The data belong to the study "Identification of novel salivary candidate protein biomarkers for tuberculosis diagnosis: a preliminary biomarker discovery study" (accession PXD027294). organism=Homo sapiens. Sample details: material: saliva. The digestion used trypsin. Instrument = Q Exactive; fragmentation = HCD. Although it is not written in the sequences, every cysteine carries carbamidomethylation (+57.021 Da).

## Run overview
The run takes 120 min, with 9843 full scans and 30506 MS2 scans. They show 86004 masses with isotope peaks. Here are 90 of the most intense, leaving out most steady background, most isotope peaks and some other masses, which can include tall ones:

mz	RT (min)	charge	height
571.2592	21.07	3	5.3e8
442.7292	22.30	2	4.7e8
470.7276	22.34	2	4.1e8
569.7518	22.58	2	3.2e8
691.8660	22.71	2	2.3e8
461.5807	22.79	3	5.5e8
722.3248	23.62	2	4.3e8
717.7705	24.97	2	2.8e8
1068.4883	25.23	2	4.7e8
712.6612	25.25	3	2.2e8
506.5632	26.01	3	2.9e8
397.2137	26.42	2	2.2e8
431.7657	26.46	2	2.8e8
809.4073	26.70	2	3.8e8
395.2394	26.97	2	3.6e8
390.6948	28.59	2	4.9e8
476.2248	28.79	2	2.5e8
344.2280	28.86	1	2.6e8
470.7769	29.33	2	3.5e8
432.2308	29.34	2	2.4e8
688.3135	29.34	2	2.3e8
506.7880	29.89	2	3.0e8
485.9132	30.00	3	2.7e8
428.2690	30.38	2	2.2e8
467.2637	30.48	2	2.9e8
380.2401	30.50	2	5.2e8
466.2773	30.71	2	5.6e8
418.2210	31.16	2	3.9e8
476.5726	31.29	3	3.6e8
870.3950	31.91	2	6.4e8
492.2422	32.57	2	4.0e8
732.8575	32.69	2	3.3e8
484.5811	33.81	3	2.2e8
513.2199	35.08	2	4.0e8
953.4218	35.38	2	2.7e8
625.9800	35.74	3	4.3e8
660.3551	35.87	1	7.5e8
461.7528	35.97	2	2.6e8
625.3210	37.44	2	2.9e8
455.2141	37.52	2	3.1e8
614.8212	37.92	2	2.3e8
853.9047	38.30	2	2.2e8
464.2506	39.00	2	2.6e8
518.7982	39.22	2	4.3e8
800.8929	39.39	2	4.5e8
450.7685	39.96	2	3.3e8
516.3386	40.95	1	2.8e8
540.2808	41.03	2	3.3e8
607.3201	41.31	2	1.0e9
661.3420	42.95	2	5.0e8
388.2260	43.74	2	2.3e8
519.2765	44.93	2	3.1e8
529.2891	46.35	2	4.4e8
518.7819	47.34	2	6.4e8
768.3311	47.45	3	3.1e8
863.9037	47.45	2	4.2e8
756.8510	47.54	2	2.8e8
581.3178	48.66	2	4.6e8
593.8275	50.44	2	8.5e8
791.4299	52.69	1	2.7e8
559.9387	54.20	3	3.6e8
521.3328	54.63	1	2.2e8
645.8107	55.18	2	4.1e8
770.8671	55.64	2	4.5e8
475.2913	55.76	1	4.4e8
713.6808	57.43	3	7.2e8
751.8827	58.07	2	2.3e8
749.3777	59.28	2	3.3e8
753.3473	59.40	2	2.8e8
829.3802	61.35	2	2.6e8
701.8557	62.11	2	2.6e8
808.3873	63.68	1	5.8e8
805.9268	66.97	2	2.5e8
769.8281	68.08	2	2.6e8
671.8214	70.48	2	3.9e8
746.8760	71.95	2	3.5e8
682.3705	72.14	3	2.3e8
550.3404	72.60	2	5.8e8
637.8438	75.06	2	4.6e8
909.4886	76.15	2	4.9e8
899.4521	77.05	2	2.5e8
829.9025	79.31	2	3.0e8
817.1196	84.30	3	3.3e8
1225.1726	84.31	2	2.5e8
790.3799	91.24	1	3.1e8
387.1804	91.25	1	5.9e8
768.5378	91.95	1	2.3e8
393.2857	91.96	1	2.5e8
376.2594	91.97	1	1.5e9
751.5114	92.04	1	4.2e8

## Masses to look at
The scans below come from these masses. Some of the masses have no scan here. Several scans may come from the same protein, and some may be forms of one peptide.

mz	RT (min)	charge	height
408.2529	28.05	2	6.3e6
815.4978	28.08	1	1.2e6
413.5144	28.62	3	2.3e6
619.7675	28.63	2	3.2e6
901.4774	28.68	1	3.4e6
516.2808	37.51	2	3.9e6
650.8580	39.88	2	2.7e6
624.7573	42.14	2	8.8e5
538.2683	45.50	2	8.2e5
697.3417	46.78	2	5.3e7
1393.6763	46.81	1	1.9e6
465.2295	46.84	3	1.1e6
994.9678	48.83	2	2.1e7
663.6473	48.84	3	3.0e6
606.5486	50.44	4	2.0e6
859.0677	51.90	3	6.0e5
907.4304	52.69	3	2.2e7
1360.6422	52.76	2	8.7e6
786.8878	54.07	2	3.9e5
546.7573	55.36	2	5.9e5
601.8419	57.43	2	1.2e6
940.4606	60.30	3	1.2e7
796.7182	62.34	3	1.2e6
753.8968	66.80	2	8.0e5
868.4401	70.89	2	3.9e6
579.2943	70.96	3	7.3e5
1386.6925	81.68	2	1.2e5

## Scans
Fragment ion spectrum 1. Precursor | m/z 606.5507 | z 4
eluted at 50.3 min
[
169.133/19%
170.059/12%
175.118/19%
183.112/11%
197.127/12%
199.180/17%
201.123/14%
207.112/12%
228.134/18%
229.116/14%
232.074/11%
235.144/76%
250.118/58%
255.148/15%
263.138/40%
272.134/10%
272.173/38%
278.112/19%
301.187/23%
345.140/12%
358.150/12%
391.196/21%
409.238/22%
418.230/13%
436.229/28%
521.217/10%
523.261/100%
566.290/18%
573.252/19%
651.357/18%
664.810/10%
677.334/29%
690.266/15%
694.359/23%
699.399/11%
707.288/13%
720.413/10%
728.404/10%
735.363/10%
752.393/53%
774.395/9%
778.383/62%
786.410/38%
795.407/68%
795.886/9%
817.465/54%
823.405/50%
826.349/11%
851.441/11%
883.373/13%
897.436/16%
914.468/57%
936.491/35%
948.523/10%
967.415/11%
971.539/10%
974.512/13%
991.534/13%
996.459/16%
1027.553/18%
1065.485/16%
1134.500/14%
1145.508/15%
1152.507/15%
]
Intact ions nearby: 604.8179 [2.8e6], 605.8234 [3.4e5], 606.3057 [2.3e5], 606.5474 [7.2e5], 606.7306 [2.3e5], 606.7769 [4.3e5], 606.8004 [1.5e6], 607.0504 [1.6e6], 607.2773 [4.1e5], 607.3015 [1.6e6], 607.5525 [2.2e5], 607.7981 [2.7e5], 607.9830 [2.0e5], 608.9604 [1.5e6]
Labelled peaks: 175.118 = y1+, 436.229 = y3+, 523.261 = y4+, 694.359 = y5+, 795.407 = y6+, 991.534 = y8+, 851.441 = y15++, 263.138 = b2+, 1145.508 = b10+, 573.252 = b10++, 272.134 = y2-NH3+, 677.334 = y5-NH3+, 778.383 = y6-NH3+, 974.512 = y8-NH3+, 664.810 = b12-NH3++, 235.144 = a2+
Peptide call: VYACEVTHQGLSSPVTK(+43.01)SFNR - 40%
From: Immunoglobulin kappa light chain (P0DOX7) (or a close relative), if the peptide is right

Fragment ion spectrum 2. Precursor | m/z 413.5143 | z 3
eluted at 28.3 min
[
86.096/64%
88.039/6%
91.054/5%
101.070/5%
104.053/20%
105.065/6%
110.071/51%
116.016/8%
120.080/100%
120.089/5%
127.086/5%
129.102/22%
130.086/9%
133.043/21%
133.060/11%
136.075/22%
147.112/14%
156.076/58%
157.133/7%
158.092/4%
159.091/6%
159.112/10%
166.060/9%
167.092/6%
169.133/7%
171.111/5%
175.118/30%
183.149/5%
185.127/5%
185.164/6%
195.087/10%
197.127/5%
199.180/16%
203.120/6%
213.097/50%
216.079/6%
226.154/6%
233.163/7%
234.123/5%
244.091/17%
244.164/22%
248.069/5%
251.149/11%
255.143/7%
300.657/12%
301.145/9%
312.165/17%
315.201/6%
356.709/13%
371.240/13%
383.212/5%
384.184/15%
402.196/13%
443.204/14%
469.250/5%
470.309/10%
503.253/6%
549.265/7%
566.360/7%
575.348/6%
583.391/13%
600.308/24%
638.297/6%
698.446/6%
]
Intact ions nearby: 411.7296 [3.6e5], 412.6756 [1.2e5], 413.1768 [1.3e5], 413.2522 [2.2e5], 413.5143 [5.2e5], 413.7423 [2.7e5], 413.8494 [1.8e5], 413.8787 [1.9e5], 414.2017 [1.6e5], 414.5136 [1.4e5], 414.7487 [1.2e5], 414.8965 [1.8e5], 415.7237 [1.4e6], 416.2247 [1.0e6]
Labelled peaks: 156.076 = y1+, 213.097 = y2+, 312.165 = y3+, 443.204 = y4+, 402.196 = b4+, 549.265 = b5+, 195.087 = y2-H2O+, 384.184 = b4-H2O+, 88.039 = imm D, 104.053 = imm M, 110.071 = imm H, 120.080 = imm F, 133.043 = imm C(cam)
Peptide call: KGDTFSCMVGH - 99%
From: Immunoglobulin heavy constant alpha 1 (IGHA1, P01876)

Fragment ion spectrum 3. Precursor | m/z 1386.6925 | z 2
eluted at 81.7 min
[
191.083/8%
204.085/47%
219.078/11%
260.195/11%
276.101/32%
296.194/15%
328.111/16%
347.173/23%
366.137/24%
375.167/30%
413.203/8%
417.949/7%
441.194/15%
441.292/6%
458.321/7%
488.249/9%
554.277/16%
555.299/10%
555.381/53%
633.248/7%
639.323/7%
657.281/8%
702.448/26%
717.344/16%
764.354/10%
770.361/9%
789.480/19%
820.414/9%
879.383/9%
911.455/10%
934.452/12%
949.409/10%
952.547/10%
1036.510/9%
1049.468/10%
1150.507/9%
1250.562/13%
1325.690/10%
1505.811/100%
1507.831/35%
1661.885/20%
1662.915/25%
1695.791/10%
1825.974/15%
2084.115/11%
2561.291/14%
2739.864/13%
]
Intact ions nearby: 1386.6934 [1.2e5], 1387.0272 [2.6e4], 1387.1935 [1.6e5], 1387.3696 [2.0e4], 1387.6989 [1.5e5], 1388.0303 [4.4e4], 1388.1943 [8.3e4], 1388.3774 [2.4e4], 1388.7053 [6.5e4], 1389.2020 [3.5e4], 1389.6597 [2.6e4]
Labelled peaks: 260.195 = y2+, 555.381 = y5+, 702.448 = y6+, 789.480 = y7+, 952.547 = y8+, 1505.811 = y13+, 219.078 = b2+, 276.101 = b3+, 375.167 = b4+, 488.249 = b5+, 191.083 = a2+, 347.173 = a4+, 296.194 = int. PVV, 328.111 = int. PDD, 441.194 = int. PDDL, 554.277 = int. PDDLL, 717.344 = int. PDDLLY
Peptide call: SMGVISDGNSYGVPDDLLYSFPVVIK - 90%
From: Malate dehydrogenase, cytoplasmic (MDH1, P40925)

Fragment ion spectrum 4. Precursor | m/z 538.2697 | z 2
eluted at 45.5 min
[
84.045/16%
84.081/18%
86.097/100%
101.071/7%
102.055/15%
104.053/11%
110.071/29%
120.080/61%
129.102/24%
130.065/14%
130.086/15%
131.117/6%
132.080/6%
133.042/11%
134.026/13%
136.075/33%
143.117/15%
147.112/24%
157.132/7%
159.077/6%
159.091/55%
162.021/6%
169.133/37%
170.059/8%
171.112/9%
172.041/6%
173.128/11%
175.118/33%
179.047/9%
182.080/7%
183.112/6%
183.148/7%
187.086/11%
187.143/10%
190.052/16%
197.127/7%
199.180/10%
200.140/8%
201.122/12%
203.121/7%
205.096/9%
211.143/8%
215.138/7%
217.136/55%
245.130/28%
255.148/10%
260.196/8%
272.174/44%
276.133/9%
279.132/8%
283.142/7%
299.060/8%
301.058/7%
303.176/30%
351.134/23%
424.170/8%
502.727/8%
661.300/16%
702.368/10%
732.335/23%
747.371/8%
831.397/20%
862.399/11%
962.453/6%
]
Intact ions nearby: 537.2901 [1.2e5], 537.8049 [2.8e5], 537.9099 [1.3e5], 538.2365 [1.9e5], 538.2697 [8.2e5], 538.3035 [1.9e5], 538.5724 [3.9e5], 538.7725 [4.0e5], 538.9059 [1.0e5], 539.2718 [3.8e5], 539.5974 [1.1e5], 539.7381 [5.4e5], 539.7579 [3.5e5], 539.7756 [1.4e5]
Labelled peaks: 175.118 = y1+, 303.176 = y2+, 661.300 = y5+, 732.335 = y6+, 831.397 = y7+, 962.453 = y8+, 245.130 = b2+, 217.136 = a2+, 84.045 = imm Q-NH3, 86.097 = imm L/I, 101.071 = imm Q, 104.053 = imm M, 159.091 = imm W
Peptide call: LMVAGWDQR - 99%
From: Proteasome subunit beta type-9 (PSMB9, P28065)

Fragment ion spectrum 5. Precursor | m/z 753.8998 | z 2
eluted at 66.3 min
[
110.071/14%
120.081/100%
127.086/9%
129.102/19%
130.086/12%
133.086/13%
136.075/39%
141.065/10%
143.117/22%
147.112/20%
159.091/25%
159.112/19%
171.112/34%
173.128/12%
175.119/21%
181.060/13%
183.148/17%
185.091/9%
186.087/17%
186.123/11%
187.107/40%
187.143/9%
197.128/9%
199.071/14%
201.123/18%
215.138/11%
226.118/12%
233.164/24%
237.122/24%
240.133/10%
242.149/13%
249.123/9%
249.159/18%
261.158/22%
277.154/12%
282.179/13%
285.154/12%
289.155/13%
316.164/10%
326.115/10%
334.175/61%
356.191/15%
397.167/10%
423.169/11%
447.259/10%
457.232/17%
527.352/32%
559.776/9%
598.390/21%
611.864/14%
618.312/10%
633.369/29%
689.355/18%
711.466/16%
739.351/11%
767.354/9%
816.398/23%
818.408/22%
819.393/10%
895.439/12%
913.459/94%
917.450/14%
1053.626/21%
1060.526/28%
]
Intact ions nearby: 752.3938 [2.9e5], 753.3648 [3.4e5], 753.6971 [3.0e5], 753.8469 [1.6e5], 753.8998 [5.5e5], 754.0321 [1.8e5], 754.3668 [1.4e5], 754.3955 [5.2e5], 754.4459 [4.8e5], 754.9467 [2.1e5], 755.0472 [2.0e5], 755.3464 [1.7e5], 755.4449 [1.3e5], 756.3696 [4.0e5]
Labelled peaks: 147.112 = y1+, 913.459 = y8+, 457.232 = y8++, 1060.526 = y9+, 187.107 = b2+, 334.175 = b3+, 447.259 = b4+, 129.102 = y1-H2O+, 130.086 = y1-NH3+, 316.164 = b3-H2O+, 159.112 = a2+, 120.081 = imm F
Peptide call: SVFIFPPSDEQLK - 90%
From: Immunoglobulin kappa light chain (P0DOX7) (or a close relative)

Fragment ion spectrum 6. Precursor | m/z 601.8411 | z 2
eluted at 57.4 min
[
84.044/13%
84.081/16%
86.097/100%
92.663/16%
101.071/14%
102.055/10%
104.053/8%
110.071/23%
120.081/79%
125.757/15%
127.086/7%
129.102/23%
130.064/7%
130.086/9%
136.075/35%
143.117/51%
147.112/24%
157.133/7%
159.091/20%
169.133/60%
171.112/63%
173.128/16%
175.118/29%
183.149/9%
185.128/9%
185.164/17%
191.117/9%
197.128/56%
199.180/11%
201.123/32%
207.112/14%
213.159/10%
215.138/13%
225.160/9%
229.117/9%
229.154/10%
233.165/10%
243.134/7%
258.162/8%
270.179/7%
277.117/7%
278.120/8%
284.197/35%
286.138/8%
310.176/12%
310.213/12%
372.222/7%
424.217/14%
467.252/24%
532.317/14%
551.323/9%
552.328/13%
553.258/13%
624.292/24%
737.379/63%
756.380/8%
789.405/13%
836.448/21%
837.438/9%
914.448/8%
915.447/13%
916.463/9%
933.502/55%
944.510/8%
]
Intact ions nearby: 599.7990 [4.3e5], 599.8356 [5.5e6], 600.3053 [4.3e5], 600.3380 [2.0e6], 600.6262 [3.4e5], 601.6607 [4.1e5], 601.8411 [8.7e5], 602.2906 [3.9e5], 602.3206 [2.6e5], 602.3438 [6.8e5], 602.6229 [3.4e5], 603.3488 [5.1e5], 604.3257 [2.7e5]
Labelled peaks: 147.112 = y1+, 310.176 = y2+, 424.217 = y3+, 553.258 = y4+, 624.292 = y5+, 737.379 = y6+, 836.448 = y7+, 933.502 = y8+, 467.252 = y8++, 171.112 = b2+, 270.179 = b3+, 129.102 = y1-H2O+, 130.086 = y1-NH3+, 916.463 = y8-NH3+, 143.117 = a2+, 157.133 = int. LA-CO, 169.133 = int. VP-CO, 185.128 = int. LA, 185.164 = int. LV-CO, 197.128 = int. VP, 213.159 = int. LV, 284.197 = int. VLA, 310.213 = int. LVP, 84.044 = imm E-H2O, 84.081 = imm K-NH3, 86.097 = imm L/I, 102.055 = imm E, 136.075 = imm Y
Peptide call: GLVPVLAENYK - 99%
From: Lactotransferrin (LTF, P02788)

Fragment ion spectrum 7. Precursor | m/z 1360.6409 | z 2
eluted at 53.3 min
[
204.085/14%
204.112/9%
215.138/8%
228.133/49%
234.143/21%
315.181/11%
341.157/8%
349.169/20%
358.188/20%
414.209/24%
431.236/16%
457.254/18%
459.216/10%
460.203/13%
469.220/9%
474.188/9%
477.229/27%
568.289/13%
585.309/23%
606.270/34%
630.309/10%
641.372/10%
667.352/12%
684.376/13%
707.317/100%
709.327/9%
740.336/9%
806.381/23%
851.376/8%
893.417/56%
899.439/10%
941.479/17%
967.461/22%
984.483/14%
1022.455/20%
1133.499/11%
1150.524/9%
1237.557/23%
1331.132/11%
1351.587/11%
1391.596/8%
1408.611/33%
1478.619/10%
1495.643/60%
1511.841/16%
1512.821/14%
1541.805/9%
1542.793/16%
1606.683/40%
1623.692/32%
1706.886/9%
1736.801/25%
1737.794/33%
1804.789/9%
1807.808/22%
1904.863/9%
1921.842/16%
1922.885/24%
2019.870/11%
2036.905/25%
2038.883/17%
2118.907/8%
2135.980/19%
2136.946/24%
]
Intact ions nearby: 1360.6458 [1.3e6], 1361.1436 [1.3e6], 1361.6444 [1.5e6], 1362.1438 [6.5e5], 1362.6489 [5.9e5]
Labelled peaks: 234.143 = y2+, 349.169 = y3+, 477.229 = y4+, 606.270 = y5+, 707.317 = y6+, 806.381 = y7+, 893.417 = y8+, 1022.455 = y9+, 1150.524 = y10+, 1237.557 = y11+, 1351.587 = y12+, 1408.611 = y13+, 1495.643 = y14+, 1623.692 = y15+, 1736.801 = y16+, 1807.808 = y17+, 1921.842 = y18+, 2036.905 = y19+, 2135.980 = y20+, 228.133 = b2+, 414.209 = b3+, 585.309 = b4+, 684.376 = b5+, 984.483 = b8+, 459.216 = y4-H2O+, 460.203 = y4-NH3+, 1133.499 = y10-NH3+, 1391.596 = y13-NH3+, 1478.619 = y14-NH3+, 1606.683 = y15-NH3+, 1904.863 = y18-NH3+, 2019.870 = y19-NH3+, 2118.907 = y20-NH3+, 568.289 = b4-NH3+, 667.352 = b5-NH3+, 967.461 = b8-NH3+, 358.188 = int. WK(+43.01), 457.254 = int. WK(+43.01)V, 1737.794 = y16+ isotope
Peptide call: VQWK(+43.01)VDNALQSGNSQESVTEQDSK - 90%
From: Immunoglobulin kappa light chain (P0DOX7) (or a close relative)

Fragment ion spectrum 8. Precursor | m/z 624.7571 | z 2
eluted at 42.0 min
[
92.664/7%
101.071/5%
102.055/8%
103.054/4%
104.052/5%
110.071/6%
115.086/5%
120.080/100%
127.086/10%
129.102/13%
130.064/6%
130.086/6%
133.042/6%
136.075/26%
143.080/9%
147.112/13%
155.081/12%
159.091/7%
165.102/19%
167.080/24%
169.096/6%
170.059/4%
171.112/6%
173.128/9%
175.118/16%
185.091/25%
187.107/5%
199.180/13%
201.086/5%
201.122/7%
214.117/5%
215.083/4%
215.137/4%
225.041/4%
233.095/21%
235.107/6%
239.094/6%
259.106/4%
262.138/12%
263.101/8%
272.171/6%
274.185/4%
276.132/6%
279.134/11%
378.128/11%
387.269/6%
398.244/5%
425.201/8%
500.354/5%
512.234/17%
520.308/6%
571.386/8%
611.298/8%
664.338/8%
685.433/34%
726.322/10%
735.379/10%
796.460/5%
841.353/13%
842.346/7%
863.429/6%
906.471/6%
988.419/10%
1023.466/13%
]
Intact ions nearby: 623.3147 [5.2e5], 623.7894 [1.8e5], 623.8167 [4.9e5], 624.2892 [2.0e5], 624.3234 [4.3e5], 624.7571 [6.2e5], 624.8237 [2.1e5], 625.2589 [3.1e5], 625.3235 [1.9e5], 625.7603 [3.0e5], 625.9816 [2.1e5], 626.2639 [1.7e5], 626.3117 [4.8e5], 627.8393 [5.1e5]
Labelled peaks: 147.112 = y1+, 262.138 = y2+, 425.201 = y3+, 512.234 = y4+, 611.298 = y5+, 726.322 = y6+, 841.353 = y7+, 988.419 = y8+, 129.102 = y1-H2O+, 130.086 = y1-NH3+, 102.055 = a1+, 233.095 = a2+, 378.128 = int. FDD, 104.052 = imm M, 120.080 = imm F, 136.075 = imm Y
Peptide call: EMFDDVSYDK - 99%
From: Endoplasmic reticulum aminopeptidase 1 (ERAP1, Q9NZ08)

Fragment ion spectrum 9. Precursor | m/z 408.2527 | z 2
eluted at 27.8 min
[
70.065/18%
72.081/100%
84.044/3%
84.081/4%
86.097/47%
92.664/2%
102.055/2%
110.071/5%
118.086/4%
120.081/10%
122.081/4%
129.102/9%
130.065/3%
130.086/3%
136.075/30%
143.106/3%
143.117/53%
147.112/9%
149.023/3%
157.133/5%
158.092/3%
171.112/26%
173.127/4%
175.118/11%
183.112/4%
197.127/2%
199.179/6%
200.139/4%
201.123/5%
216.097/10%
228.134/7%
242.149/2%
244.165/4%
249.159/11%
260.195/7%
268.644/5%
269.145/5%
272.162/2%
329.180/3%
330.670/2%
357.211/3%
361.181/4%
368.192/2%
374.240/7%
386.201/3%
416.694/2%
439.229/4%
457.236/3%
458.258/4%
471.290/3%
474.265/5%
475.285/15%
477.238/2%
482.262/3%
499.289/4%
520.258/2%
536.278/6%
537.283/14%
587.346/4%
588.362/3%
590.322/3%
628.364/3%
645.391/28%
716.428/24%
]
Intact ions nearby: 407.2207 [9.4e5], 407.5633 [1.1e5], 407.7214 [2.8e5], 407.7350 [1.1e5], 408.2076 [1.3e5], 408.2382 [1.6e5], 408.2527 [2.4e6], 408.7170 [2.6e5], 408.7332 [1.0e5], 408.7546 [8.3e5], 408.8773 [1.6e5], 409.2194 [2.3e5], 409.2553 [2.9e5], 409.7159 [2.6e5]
Labelled peaks: 147.112 = y1+, 260.195 = y2+, 374.240 = y3+, 475.285 = y4+, 645.391 = y6+, 716.428 = y7+, 171.112 = b2+, 228.134 = b3+, 129.102 = y1-H2O+, 130.086 = y1-NH3+, 357.211 = y3-NH3+, 458.258 = y4-NH3+, 628.364 = y6-NH3+, 143.117 = a2+, 200.139 = a3+, 216.097 = int. TN, 242.149 = int. AGI, 272.162 = int. GIT, 329.180 = int. ITN, 386.201 = int. GITN, 72.081 = imm V, 84.081 = imm K-NH3, 86.097 = imm L/I
Peptide call: VAGITNLK - 99%
From: Lactotransferrin (LTF, P02788)

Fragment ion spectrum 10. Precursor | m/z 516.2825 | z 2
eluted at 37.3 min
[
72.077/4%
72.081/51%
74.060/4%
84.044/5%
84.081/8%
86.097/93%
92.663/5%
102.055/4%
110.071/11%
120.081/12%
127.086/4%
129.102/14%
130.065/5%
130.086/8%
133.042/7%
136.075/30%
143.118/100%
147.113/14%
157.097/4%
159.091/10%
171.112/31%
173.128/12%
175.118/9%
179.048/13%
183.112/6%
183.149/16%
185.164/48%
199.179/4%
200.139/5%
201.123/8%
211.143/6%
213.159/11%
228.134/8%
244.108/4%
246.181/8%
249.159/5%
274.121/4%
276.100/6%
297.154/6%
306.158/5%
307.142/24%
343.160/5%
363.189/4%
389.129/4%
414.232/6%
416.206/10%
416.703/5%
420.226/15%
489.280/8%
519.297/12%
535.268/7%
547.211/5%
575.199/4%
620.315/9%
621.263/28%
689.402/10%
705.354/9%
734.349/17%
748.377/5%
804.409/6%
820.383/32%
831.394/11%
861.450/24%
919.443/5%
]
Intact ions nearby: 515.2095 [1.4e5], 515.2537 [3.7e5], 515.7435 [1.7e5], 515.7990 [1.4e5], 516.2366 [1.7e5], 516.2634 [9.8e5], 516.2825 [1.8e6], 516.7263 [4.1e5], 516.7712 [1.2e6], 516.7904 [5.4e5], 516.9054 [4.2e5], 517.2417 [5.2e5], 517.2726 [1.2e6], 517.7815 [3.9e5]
Labelled peaks: 147.113 = y1+, 307.142 = y2+, 420.226 = y3+, 519.297 = y4+, 689.402 = y6+, 861.450 = y8+, 171.112 = b2+, 228.134 = b3+, 343.160 = b4+, 129.102 = y1-H2O+, 130.086 = y1-NH3+, 143.118 = a2+, 200.139 = a3+, 157.097 = int. VG, 185.164 = int. IV-CO, 213.159 = int. IV, 274.121 = int. LC, 72.081 = imm V, 84.081 = imm K-NH3, 86.097 = imm L/I, 133.042 = imm C(cam)
Peptide call: AVGDGIVLCK - 99%
From: Plastin-2 (LCP1, P13796) (or a close relative)

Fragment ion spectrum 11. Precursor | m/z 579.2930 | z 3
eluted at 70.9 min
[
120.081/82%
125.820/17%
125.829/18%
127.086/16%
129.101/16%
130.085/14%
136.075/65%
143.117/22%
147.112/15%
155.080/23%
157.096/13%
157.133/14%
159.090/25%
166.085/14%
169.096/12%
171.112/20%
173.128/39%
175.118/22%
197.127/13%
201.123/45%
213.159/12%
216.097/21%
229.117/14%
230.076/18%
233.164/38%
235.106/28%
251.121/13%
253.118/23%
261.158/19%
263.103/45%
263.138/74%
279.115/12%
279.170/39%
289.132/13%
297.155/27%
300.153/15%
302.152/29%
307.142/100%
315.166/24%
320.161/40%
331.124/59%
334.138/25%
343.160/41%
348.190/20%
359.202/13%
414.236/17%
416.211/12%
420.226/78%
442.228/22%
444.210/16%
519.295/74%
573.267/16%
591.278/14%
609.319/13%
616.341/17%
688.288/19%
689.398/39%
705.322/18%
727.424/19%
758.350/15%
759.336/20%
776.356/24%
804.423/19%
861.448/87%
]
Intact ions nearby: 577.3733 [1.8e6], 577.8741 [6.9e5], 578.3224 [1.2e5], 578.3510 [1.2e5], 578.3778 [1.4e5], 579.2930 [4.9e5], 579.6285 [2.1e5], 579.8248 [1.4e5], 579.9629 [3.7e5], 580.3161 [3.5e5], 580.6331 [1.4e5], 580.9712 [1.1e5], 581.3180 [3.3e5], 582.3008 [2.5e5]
Relative to scan 10, this peptide measures about 704.31 Da heavier. Recurring here: scan 10's y1+, y2+, y3+, y4+, y6+ and y8+.
Labelled peaks: 147.112 = y1+, 307.142 = y2+, 420.226 = y3+, 519.295 = y4+, 689.398 = y6+, 804.423 = y7+, 861.448 = y8+, 216.097 = b2+, 331.124 = b3+, 444.210 = b4+, 591.278 = b5+, 705.322 = b6+, 776.356 = b7+, 129.101 = y1-H2O+, 130.085 = y1-NH3+, 289.132 = y2-H2O+, 573.267 = b5-H2O+, 688.288 = b6-NH3+, 758.350 = b7-H2O+, 759.336 = b7-NH3+, 416.211 = a4+, 143.117 = int. AV-CO, 157.096 = int. VG, 171.112 = int. AV, 201.123 = int. DL-CO, 213.159 = int. IV, 229.117 = int. DL, 230.076 = int. ND, 233.164 = int. LF-CO, 261.158 = int. LF, 343.160 = int. NDL, 120.081 = imm F
Peptide call: TNDLFNAVGDGIVLCK - 99%
From: Plastin-2 (LCP1, P13796)

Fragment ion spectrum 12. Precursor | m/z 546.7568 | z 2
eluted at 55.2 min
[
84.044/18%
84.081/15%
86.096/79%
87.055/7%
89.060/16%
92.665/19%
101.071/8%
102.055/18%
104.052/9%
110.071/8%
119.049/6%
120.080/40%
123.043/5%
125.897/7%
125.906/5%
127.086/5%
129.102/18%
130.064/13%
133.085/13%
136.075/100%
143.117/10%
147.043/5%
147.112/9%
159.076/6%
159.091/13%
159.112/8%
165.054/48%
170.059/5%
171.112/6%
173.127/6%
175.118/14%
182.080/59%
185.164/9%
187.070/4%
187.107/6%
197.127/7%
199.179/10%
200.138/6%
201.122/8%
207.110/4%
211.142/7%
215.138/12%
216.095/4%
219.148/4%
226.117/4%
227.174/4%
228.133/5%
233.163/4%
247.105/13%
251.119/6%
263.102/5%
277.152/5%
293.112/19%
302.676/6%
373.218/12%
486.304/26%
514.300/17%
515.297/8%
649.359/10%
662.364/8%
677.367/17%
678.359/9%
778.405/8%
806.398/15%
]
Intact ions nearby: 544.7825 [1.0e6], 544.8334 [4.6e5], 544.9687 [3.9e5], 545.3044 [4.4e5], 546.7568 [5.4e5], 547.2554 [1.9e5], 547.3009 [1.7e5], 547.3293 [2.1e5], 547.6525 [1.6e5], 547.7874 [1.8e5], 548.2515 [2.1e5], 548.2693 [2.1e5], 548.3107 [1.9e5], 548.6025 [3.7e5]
Labelled peaks: none
Peptide call: no confident match

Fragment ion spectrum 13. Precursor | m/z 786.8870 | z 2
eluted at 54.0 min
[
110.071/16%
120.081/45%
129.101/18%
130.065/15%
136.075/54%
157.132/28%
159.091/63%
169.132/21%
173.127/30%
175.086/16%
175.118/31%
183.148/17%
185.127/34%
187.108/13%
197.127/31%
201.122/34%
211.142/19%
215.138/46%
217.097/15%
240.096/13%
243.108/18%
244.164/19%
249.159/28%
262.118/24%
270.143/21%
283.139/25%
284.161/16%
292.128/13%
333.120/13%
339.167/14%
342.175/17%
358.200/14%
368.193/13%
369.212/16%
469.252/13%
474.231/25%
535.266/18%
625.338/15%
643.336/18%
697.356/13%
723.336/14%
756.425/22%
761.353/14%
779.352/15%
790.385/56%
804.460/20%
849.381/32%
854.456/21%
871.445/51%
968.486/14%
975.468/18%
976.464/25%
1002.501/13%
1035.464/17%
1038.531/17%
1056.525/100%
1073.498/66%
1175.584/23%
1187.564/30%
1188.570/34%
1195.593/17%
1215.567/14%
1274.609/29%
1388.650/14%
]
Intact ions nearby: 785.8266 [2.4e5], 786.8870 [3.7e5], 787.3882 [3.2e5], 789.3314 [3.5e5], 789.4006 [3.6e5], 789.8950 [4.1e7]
Labelled peaks: 358.200 = y3+, 643.336 = y5+, 756.425 = y6+, 871.445 = y7+, 1056.525 = y9+, 1187.564 = y10+, 1274.609 = y11+, 1388.650 = y12+, 185.127 = b2+, 1215.567 = b11+, 625.338 = y5-H2O+, 1038.531 = y9-H2O+, 368.193 = b4-H2O+, 157.132 = a2+, 333.120 = int. NSM, 1188.570 = y10+ isotope
Peptide call: ALNSMGQDLERPLE - 99%
From: Desmoglein-1 (DSG1, Q02413), a common contaminant

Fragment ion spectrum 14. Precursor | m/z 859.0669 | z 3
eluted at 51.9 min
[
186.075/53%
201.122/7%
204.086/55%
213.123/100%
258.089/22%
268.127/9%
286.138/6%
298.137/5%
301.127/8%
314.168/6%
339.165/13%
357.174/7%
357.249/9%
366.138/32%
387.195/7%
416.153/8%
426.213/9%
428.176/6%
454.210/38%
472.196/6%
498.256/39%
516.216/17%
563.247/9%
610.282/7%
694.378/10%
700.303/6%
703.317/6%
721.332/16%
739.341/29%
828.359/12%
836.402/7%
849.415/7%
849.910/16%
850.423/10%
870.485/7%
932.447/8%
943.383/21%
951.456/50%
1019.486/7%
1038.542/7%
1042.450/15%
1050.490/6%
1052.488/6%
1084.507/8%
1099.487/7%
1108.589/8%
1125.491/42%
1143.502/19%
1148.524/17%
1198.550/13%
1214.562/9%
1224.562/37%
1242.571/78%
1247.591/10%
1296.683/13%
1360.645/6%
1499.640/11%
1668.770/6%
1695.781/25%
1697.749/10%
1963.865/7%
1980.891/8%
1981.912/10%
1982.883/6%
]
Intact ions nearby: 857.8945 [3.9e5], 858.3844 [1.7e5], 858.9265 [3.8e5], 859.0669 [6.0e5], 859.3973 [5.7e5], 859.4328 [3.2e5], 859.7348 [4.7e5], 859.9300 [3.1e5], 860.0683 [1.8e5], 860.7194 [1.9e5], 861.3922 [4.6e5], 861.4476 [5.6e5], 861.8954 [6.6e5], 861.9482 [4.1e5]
Labelled peaks: 498.256 = y5+, 301.127 = b2+, 516.216 = b4+, 700.303 = b6+, 828.359 = b7+, 943.383 = b8+, 472.196 = b8++, 1042.450 = b9+, 1143.502 = b10+, 1242.571 = b11+, 1499.640 = b13+, 1695.781 = b15+, 1980.891 = b18+, 298.137 = b5-H2O++, 1125.491 = b10-H2O+, 563.247 = b10-H2O++, 1224.562 = b11-H2O+, 1963.865 = b18-NH3+, 268.127 = int. PST-H2O, 286.138 = int. PST, 428.176 = int. PSQD, 454.210 = int. VPCP
Peptide call: HYTNPSQDVTVPCPVPSTPPTPSP - 90%
From: Immunoglobulin heavy constant alpha 1 (IGHA1, P01876)

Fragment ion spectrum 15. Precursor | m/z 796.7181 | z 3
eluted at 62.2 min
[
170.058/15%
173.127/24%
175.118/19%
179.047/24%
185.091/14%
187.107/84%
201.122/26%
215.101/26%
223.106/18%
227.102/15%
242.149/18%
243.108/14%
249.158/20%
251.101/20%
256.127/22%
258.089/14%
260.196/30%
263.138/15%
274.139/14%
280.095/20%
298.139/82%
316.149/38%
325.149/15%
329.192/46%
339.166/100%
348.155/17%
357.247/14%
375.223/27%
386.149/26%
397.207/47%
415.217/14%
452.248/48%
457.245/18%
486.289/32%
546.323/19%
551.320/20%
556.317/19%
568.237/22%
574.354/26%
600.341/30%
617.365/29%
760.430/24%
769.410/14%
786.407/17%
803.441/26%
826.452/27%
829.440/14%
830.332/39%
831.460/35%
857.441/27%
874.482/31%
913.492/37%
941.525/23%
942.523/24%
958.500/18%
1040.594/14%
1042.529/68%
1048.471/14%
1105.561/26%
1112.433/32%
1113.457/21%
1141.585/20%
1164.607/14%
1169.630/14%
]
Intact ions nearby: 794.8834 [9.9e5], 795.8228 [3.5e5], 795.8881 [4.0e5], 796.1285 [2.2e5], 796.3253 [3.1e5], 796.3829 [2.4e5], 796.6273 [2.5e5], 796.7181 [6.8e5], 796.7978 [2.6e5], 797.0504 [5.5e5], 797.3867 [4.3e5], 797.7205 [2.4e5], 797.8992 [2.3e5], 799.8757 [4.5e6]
Labelled peaks: 260.196 = y2+, 375.223 = y3+, 546.323 = y4+, 617.365 = y5+, 803.441 = y6+, 874.482 = y7+, 215.101 = b2+, 316.149 = b3+, 415.217 = b4+, 786.407 = y6-NH3+, 298.139 = b3-H2O+, 397.207 = b4-H2O+, 187.107 = a2+
Peptide call: DVTVLQNTDGNNNEAWAK(+43.01)DLK - 40%
From: Lactotransferrin (LTF, P02788), if the peptide is right

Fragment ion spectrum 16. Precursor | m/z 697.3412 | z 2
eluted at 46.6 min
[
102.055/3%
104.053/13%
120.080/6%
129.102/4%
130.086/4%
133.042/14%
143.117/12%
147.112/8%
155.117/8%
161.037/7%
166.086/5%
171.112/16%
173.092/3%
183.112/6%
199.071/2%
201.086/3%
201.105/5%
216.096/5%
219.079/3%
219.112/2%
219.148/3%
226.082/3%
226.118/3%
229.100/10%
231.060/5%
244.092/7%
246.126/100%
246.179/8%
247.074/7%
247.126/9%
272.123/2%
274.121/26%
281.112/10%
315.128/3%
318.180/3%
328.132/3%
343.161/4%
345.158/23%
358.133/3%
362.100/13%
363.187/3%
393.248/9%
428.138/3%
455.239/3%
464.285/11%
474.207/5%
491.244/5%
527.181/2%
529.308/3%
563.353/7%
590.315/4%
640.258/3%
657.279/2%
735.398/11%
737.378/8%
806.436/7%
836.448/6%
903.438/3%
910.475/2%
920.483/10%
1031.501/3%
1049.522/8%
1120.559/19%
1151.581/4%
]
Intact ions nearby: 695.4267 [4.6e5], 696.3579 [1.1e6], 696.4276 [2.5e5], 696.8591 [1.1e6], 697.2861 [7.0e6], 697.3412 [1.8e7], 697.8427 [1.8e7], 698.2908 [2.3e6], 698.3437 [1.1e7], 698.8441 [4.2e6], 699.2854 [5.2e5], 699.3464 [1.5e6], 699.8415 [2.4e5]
Labelled peaks: 147.112 = y1+, 246.179 = y2+, 393.248 = y3+, 464.285 = y4+, 563.353 = y5+, 735.398 = y7+, 806.436 = y8+, 920.483 = y9+, 1049.522 = y10+, 1120.559 = y11+, 274.121 = b2+, 345.158 = b3+, 129.102 = y1-H2O+, 130.086 = y1-NH3+, 133.042 = a1+, 246.126 = a2+, 143.117 = int. VA-CO, 171.112 = int. VA, 173.092 = int. AE-CO, 201.086 = int. AE, 219.112 = int. AF, 272.123 = int. GDV, 315.128 = int. AEN, 318.180 = int. VAF, 343.161 = int. AGDV, 358.133 = int. NAGD, 102.055 = imm E, 120.080 = imm F
Peptide call: CLAENAGDVAFVK - 99%
From: Lactotransferrin (LTF, P02788)
Likely interfering peptide: NEDSLVFVQTDK (2+), giving 244.092 = b2+, 363.187 = y3+, 491.244 = y4+, 590.315 = y5+, 737.378 = y6+, 836.448 = y7+

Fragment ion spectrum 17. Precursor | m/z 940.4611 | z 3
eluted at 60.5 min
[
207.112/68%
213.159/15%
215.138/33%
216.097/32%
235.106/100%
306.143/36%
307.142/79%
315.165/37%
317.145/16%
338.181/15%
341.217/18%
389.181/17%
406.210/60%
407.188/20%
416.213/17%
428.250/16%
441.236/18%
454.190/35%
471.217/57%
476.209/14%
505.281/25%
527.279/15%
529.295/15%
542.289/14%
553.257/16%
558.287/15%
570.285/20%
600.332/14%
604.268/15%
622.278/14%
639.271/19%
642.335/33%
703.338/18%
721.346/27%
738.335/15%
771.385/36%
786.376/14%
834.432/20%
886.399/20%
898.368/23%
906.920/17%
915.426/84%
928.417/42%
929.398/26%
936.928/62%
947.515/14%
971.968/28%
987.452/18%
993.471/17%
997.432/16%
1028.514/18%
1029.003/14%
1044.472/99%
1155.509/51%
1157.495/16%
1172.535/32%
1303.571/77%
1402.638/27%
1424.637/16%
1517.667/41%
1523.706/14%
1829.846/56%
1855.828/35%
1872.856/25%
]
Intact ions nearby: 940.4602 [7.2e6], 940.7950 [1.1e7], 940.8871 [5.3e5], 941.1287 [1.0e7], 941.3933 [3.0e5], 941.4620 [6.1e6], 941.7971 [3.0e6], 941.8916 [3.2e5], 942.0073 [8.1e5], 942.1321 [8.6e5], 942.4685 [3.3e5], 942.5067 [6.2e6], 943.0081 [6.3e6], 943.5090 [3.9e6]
Labelled peaks: 936.928 = y17++, 1044.472 = y20++, 235.106 = b2+, 1872.856 = b18+, 1028.514 = y10-NH3+, 928.417 = y17-NH3++, 1855.828 = b18-NH3+, 207.112 = a2+, 216.097 = int. ASG
Peptide call: FSGLPLNASGSDSDLYFTQGDNRIGGK via the M+3 peak - 40%; alternatively YAVSEAAAHKYGIDWASGRGVGHPYR via the M+1 peak - 20%
Different peptides fit this precursor.
From: Ferroxidase HEPHL1 (HEPHL1, Q6MZM0), if the peptide is right

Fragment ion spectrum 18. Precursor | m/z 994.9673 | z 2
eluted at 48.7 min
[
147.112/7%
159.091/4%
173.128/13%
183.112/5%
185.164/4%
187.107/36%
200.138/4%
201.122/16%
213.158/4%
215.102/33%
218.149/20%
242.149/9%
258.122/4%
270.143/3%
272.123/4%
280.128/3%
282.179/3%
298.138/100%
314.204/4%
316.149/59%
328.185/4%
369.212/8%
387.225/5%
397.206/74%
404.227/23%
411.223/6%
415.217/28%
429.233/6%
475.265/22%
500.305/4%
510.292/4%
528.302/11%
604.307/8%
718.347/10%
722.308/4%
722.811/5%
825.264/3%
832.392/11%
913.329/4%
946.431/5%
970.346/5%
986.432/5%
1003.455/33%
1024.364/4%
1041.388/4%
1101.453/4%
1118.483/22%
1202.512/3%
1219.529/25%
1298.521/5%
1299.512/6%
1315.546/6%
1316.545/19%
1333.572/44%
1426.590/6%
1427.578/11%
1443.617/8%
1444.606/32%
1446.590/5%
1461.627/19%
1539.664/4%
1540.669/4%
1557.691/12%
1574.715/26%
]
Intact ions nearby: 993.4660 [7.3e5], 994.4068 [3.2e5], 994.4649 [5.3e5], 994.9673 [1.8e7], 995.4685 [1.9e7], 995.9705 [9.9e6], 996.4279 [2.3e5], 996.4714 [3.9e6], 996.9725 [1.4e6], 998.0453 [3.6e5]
Labelled peaks: 147.112 = y1+, 218.149 = y2+, 404.227 = y3+, 475.265 = y4+, 604.307 = y5+, 718.347 = y6+, 832.392 = y7+, 946.431 = y8+, 1003.455 = y9+, 1118.483 = y10+, 1219.529 = y11+, 1333.572 = y12+, 1461.627 = y13+, 1574.715 = y14+, 215.102 = b2+, 316.149 = b3+, 415.217 = b4+, 528.302 = b5+, 200.138 = y2-H2O+, 201.122 = y2-NH3+, 986.432 = y9-NH3+, 1101.453 = y10-NH3+, 1202.512 = y11-NH3+, 1316.545 = y12-NH3+, 1443.617 = y13-H2O+, 1444.606 = y13-NH3+, 722.308 = y13-H2O++, 722.811 = y13-NH3++, 1557.691 = y14-NH3+, 298.138 = b3-H2O+, 397.206 = b4-H2O+, 510.292 = b5-H2O+, 187.107 = a2+, 387.225 = a4+, 500.305 = a5+, 185.164 = int. VL-CO, 213.158 = int. VL, 242.149 = int. LQ, 258.122 = int. AW, 314.204 = int. TVL, 159.091 = imm W
Peptide call: DVTVLQNTDGNNNEAWAK - 99%
From: Lactotransferrin (LTF, P02788)

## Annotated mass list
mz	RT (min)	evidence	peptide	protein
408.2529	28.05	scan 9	VAGITNLK	LTF
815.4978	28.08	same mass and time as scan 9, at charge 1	VAGITNLK	LTF
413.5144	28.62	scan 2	KGDTFSCMVGH	IGHA1
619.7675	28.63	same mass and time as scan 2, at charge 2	KGDTFSCMVGH	IGHA1
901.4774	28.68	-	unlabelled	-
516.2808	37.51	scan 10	AVGDGIVLCK	LCP1 (or a close relative)
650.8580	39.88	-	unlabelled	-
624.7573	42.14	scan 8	EMFDDVSYDK	ERAP1
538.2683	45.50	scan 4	LMVAGWDQR	PSMB9
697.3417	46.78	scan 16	CLAENAGDVAFVK	LTF
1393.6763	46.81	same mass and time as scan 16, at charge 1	CLAENAGDVAFVK	LTF
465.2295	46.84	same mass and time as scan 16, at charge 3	CLAENAGDVAFVK	LTF
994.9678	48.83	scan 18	DVTVLQNTDGNNNEAWAK	LTF
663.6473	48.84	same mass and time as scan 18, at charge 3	DVTVLQNTDGNNNEAWAK	LTF
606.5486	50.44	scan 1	VYACEVTHQGLSSPVTK(+43.01)SFNR (only a guess)	Immunoglobulin kappa light chain (P0DOX7) (or a close relative), if the peptide is right
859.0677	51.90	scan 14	HYTNPSQDVTVPCPVPSTPPTPSP	IGHA1
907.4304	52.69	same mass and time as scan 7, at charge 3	VQWK(+43.01)VDNALQSGNSQESVTEQDSK	Immunoglobulin kappa light chain (P0DOX7) (or a close relative)
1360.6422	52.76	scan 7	VQWK(+43.01)VDNALQSGNSQESVTEQDSK	Immunoglobulin kappa light chain (P0DOX7) (or a close relative)
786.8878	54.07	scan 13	ALNSMGQDLERPLE	DSG1, a contaminant
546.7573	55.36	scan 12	unlabelled	-
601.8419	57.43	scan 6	GLVPVLAENYK	LTF
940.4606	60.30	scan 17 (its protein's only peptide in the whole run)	FSGLPLNASGSDSDLYFTQGDNRIGGK via the M+3 peak (only a guess)	HEPHL1, if the peptide is right (rests on one peptide)
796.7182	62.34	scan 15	DVTVLQNTDGNNNEAWAK(+43.01)DLK (only a guess)	LTF, if the peptide is right
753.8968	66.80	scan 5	SVFIFPPSDEQLK	Immunoglobulin kappa light chain (P0DOX7) (or a close relative)
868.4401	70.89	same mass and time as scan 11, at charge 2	TNDLFNAVGDGIVLCK	LCP1
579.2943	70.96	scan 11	TNDLFNAVGDGIVLCK	LCP1
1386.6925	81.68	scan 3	SMGVISDGNSYGVPDDLLYSFPVVIK	MDH1

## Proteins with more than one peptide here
- Scans 2 and 14: 2 peptides of Immunoglobulin heavy constant alpha 1 (IGHA1, P01876). These scans cover residues 89-112 and 307-317 of its 398 residues.
- Scans 5 and 7: 2 peptides of Immunoglobulin kappa light chain (P0DOX7). These scans cover residues 114-126 and 146-169 of its 214 residues. Each could also come from a close relative. Scan 1 may belong here too.
- Scans 6, 9, 16 and 18: 4 peptides of Lactotransferrin (LTF, P02788). These scans cover residues 425-435, 553-583 and 687-694 of its 710 residues. Scan 15 may belong here too.
- Scans 10 and 11: 2 peptides of Plastin-2 (LCP1, P13796). These scans cover residues 150-165 of its 627 residues. 1 of the peptides could also come from a close relative.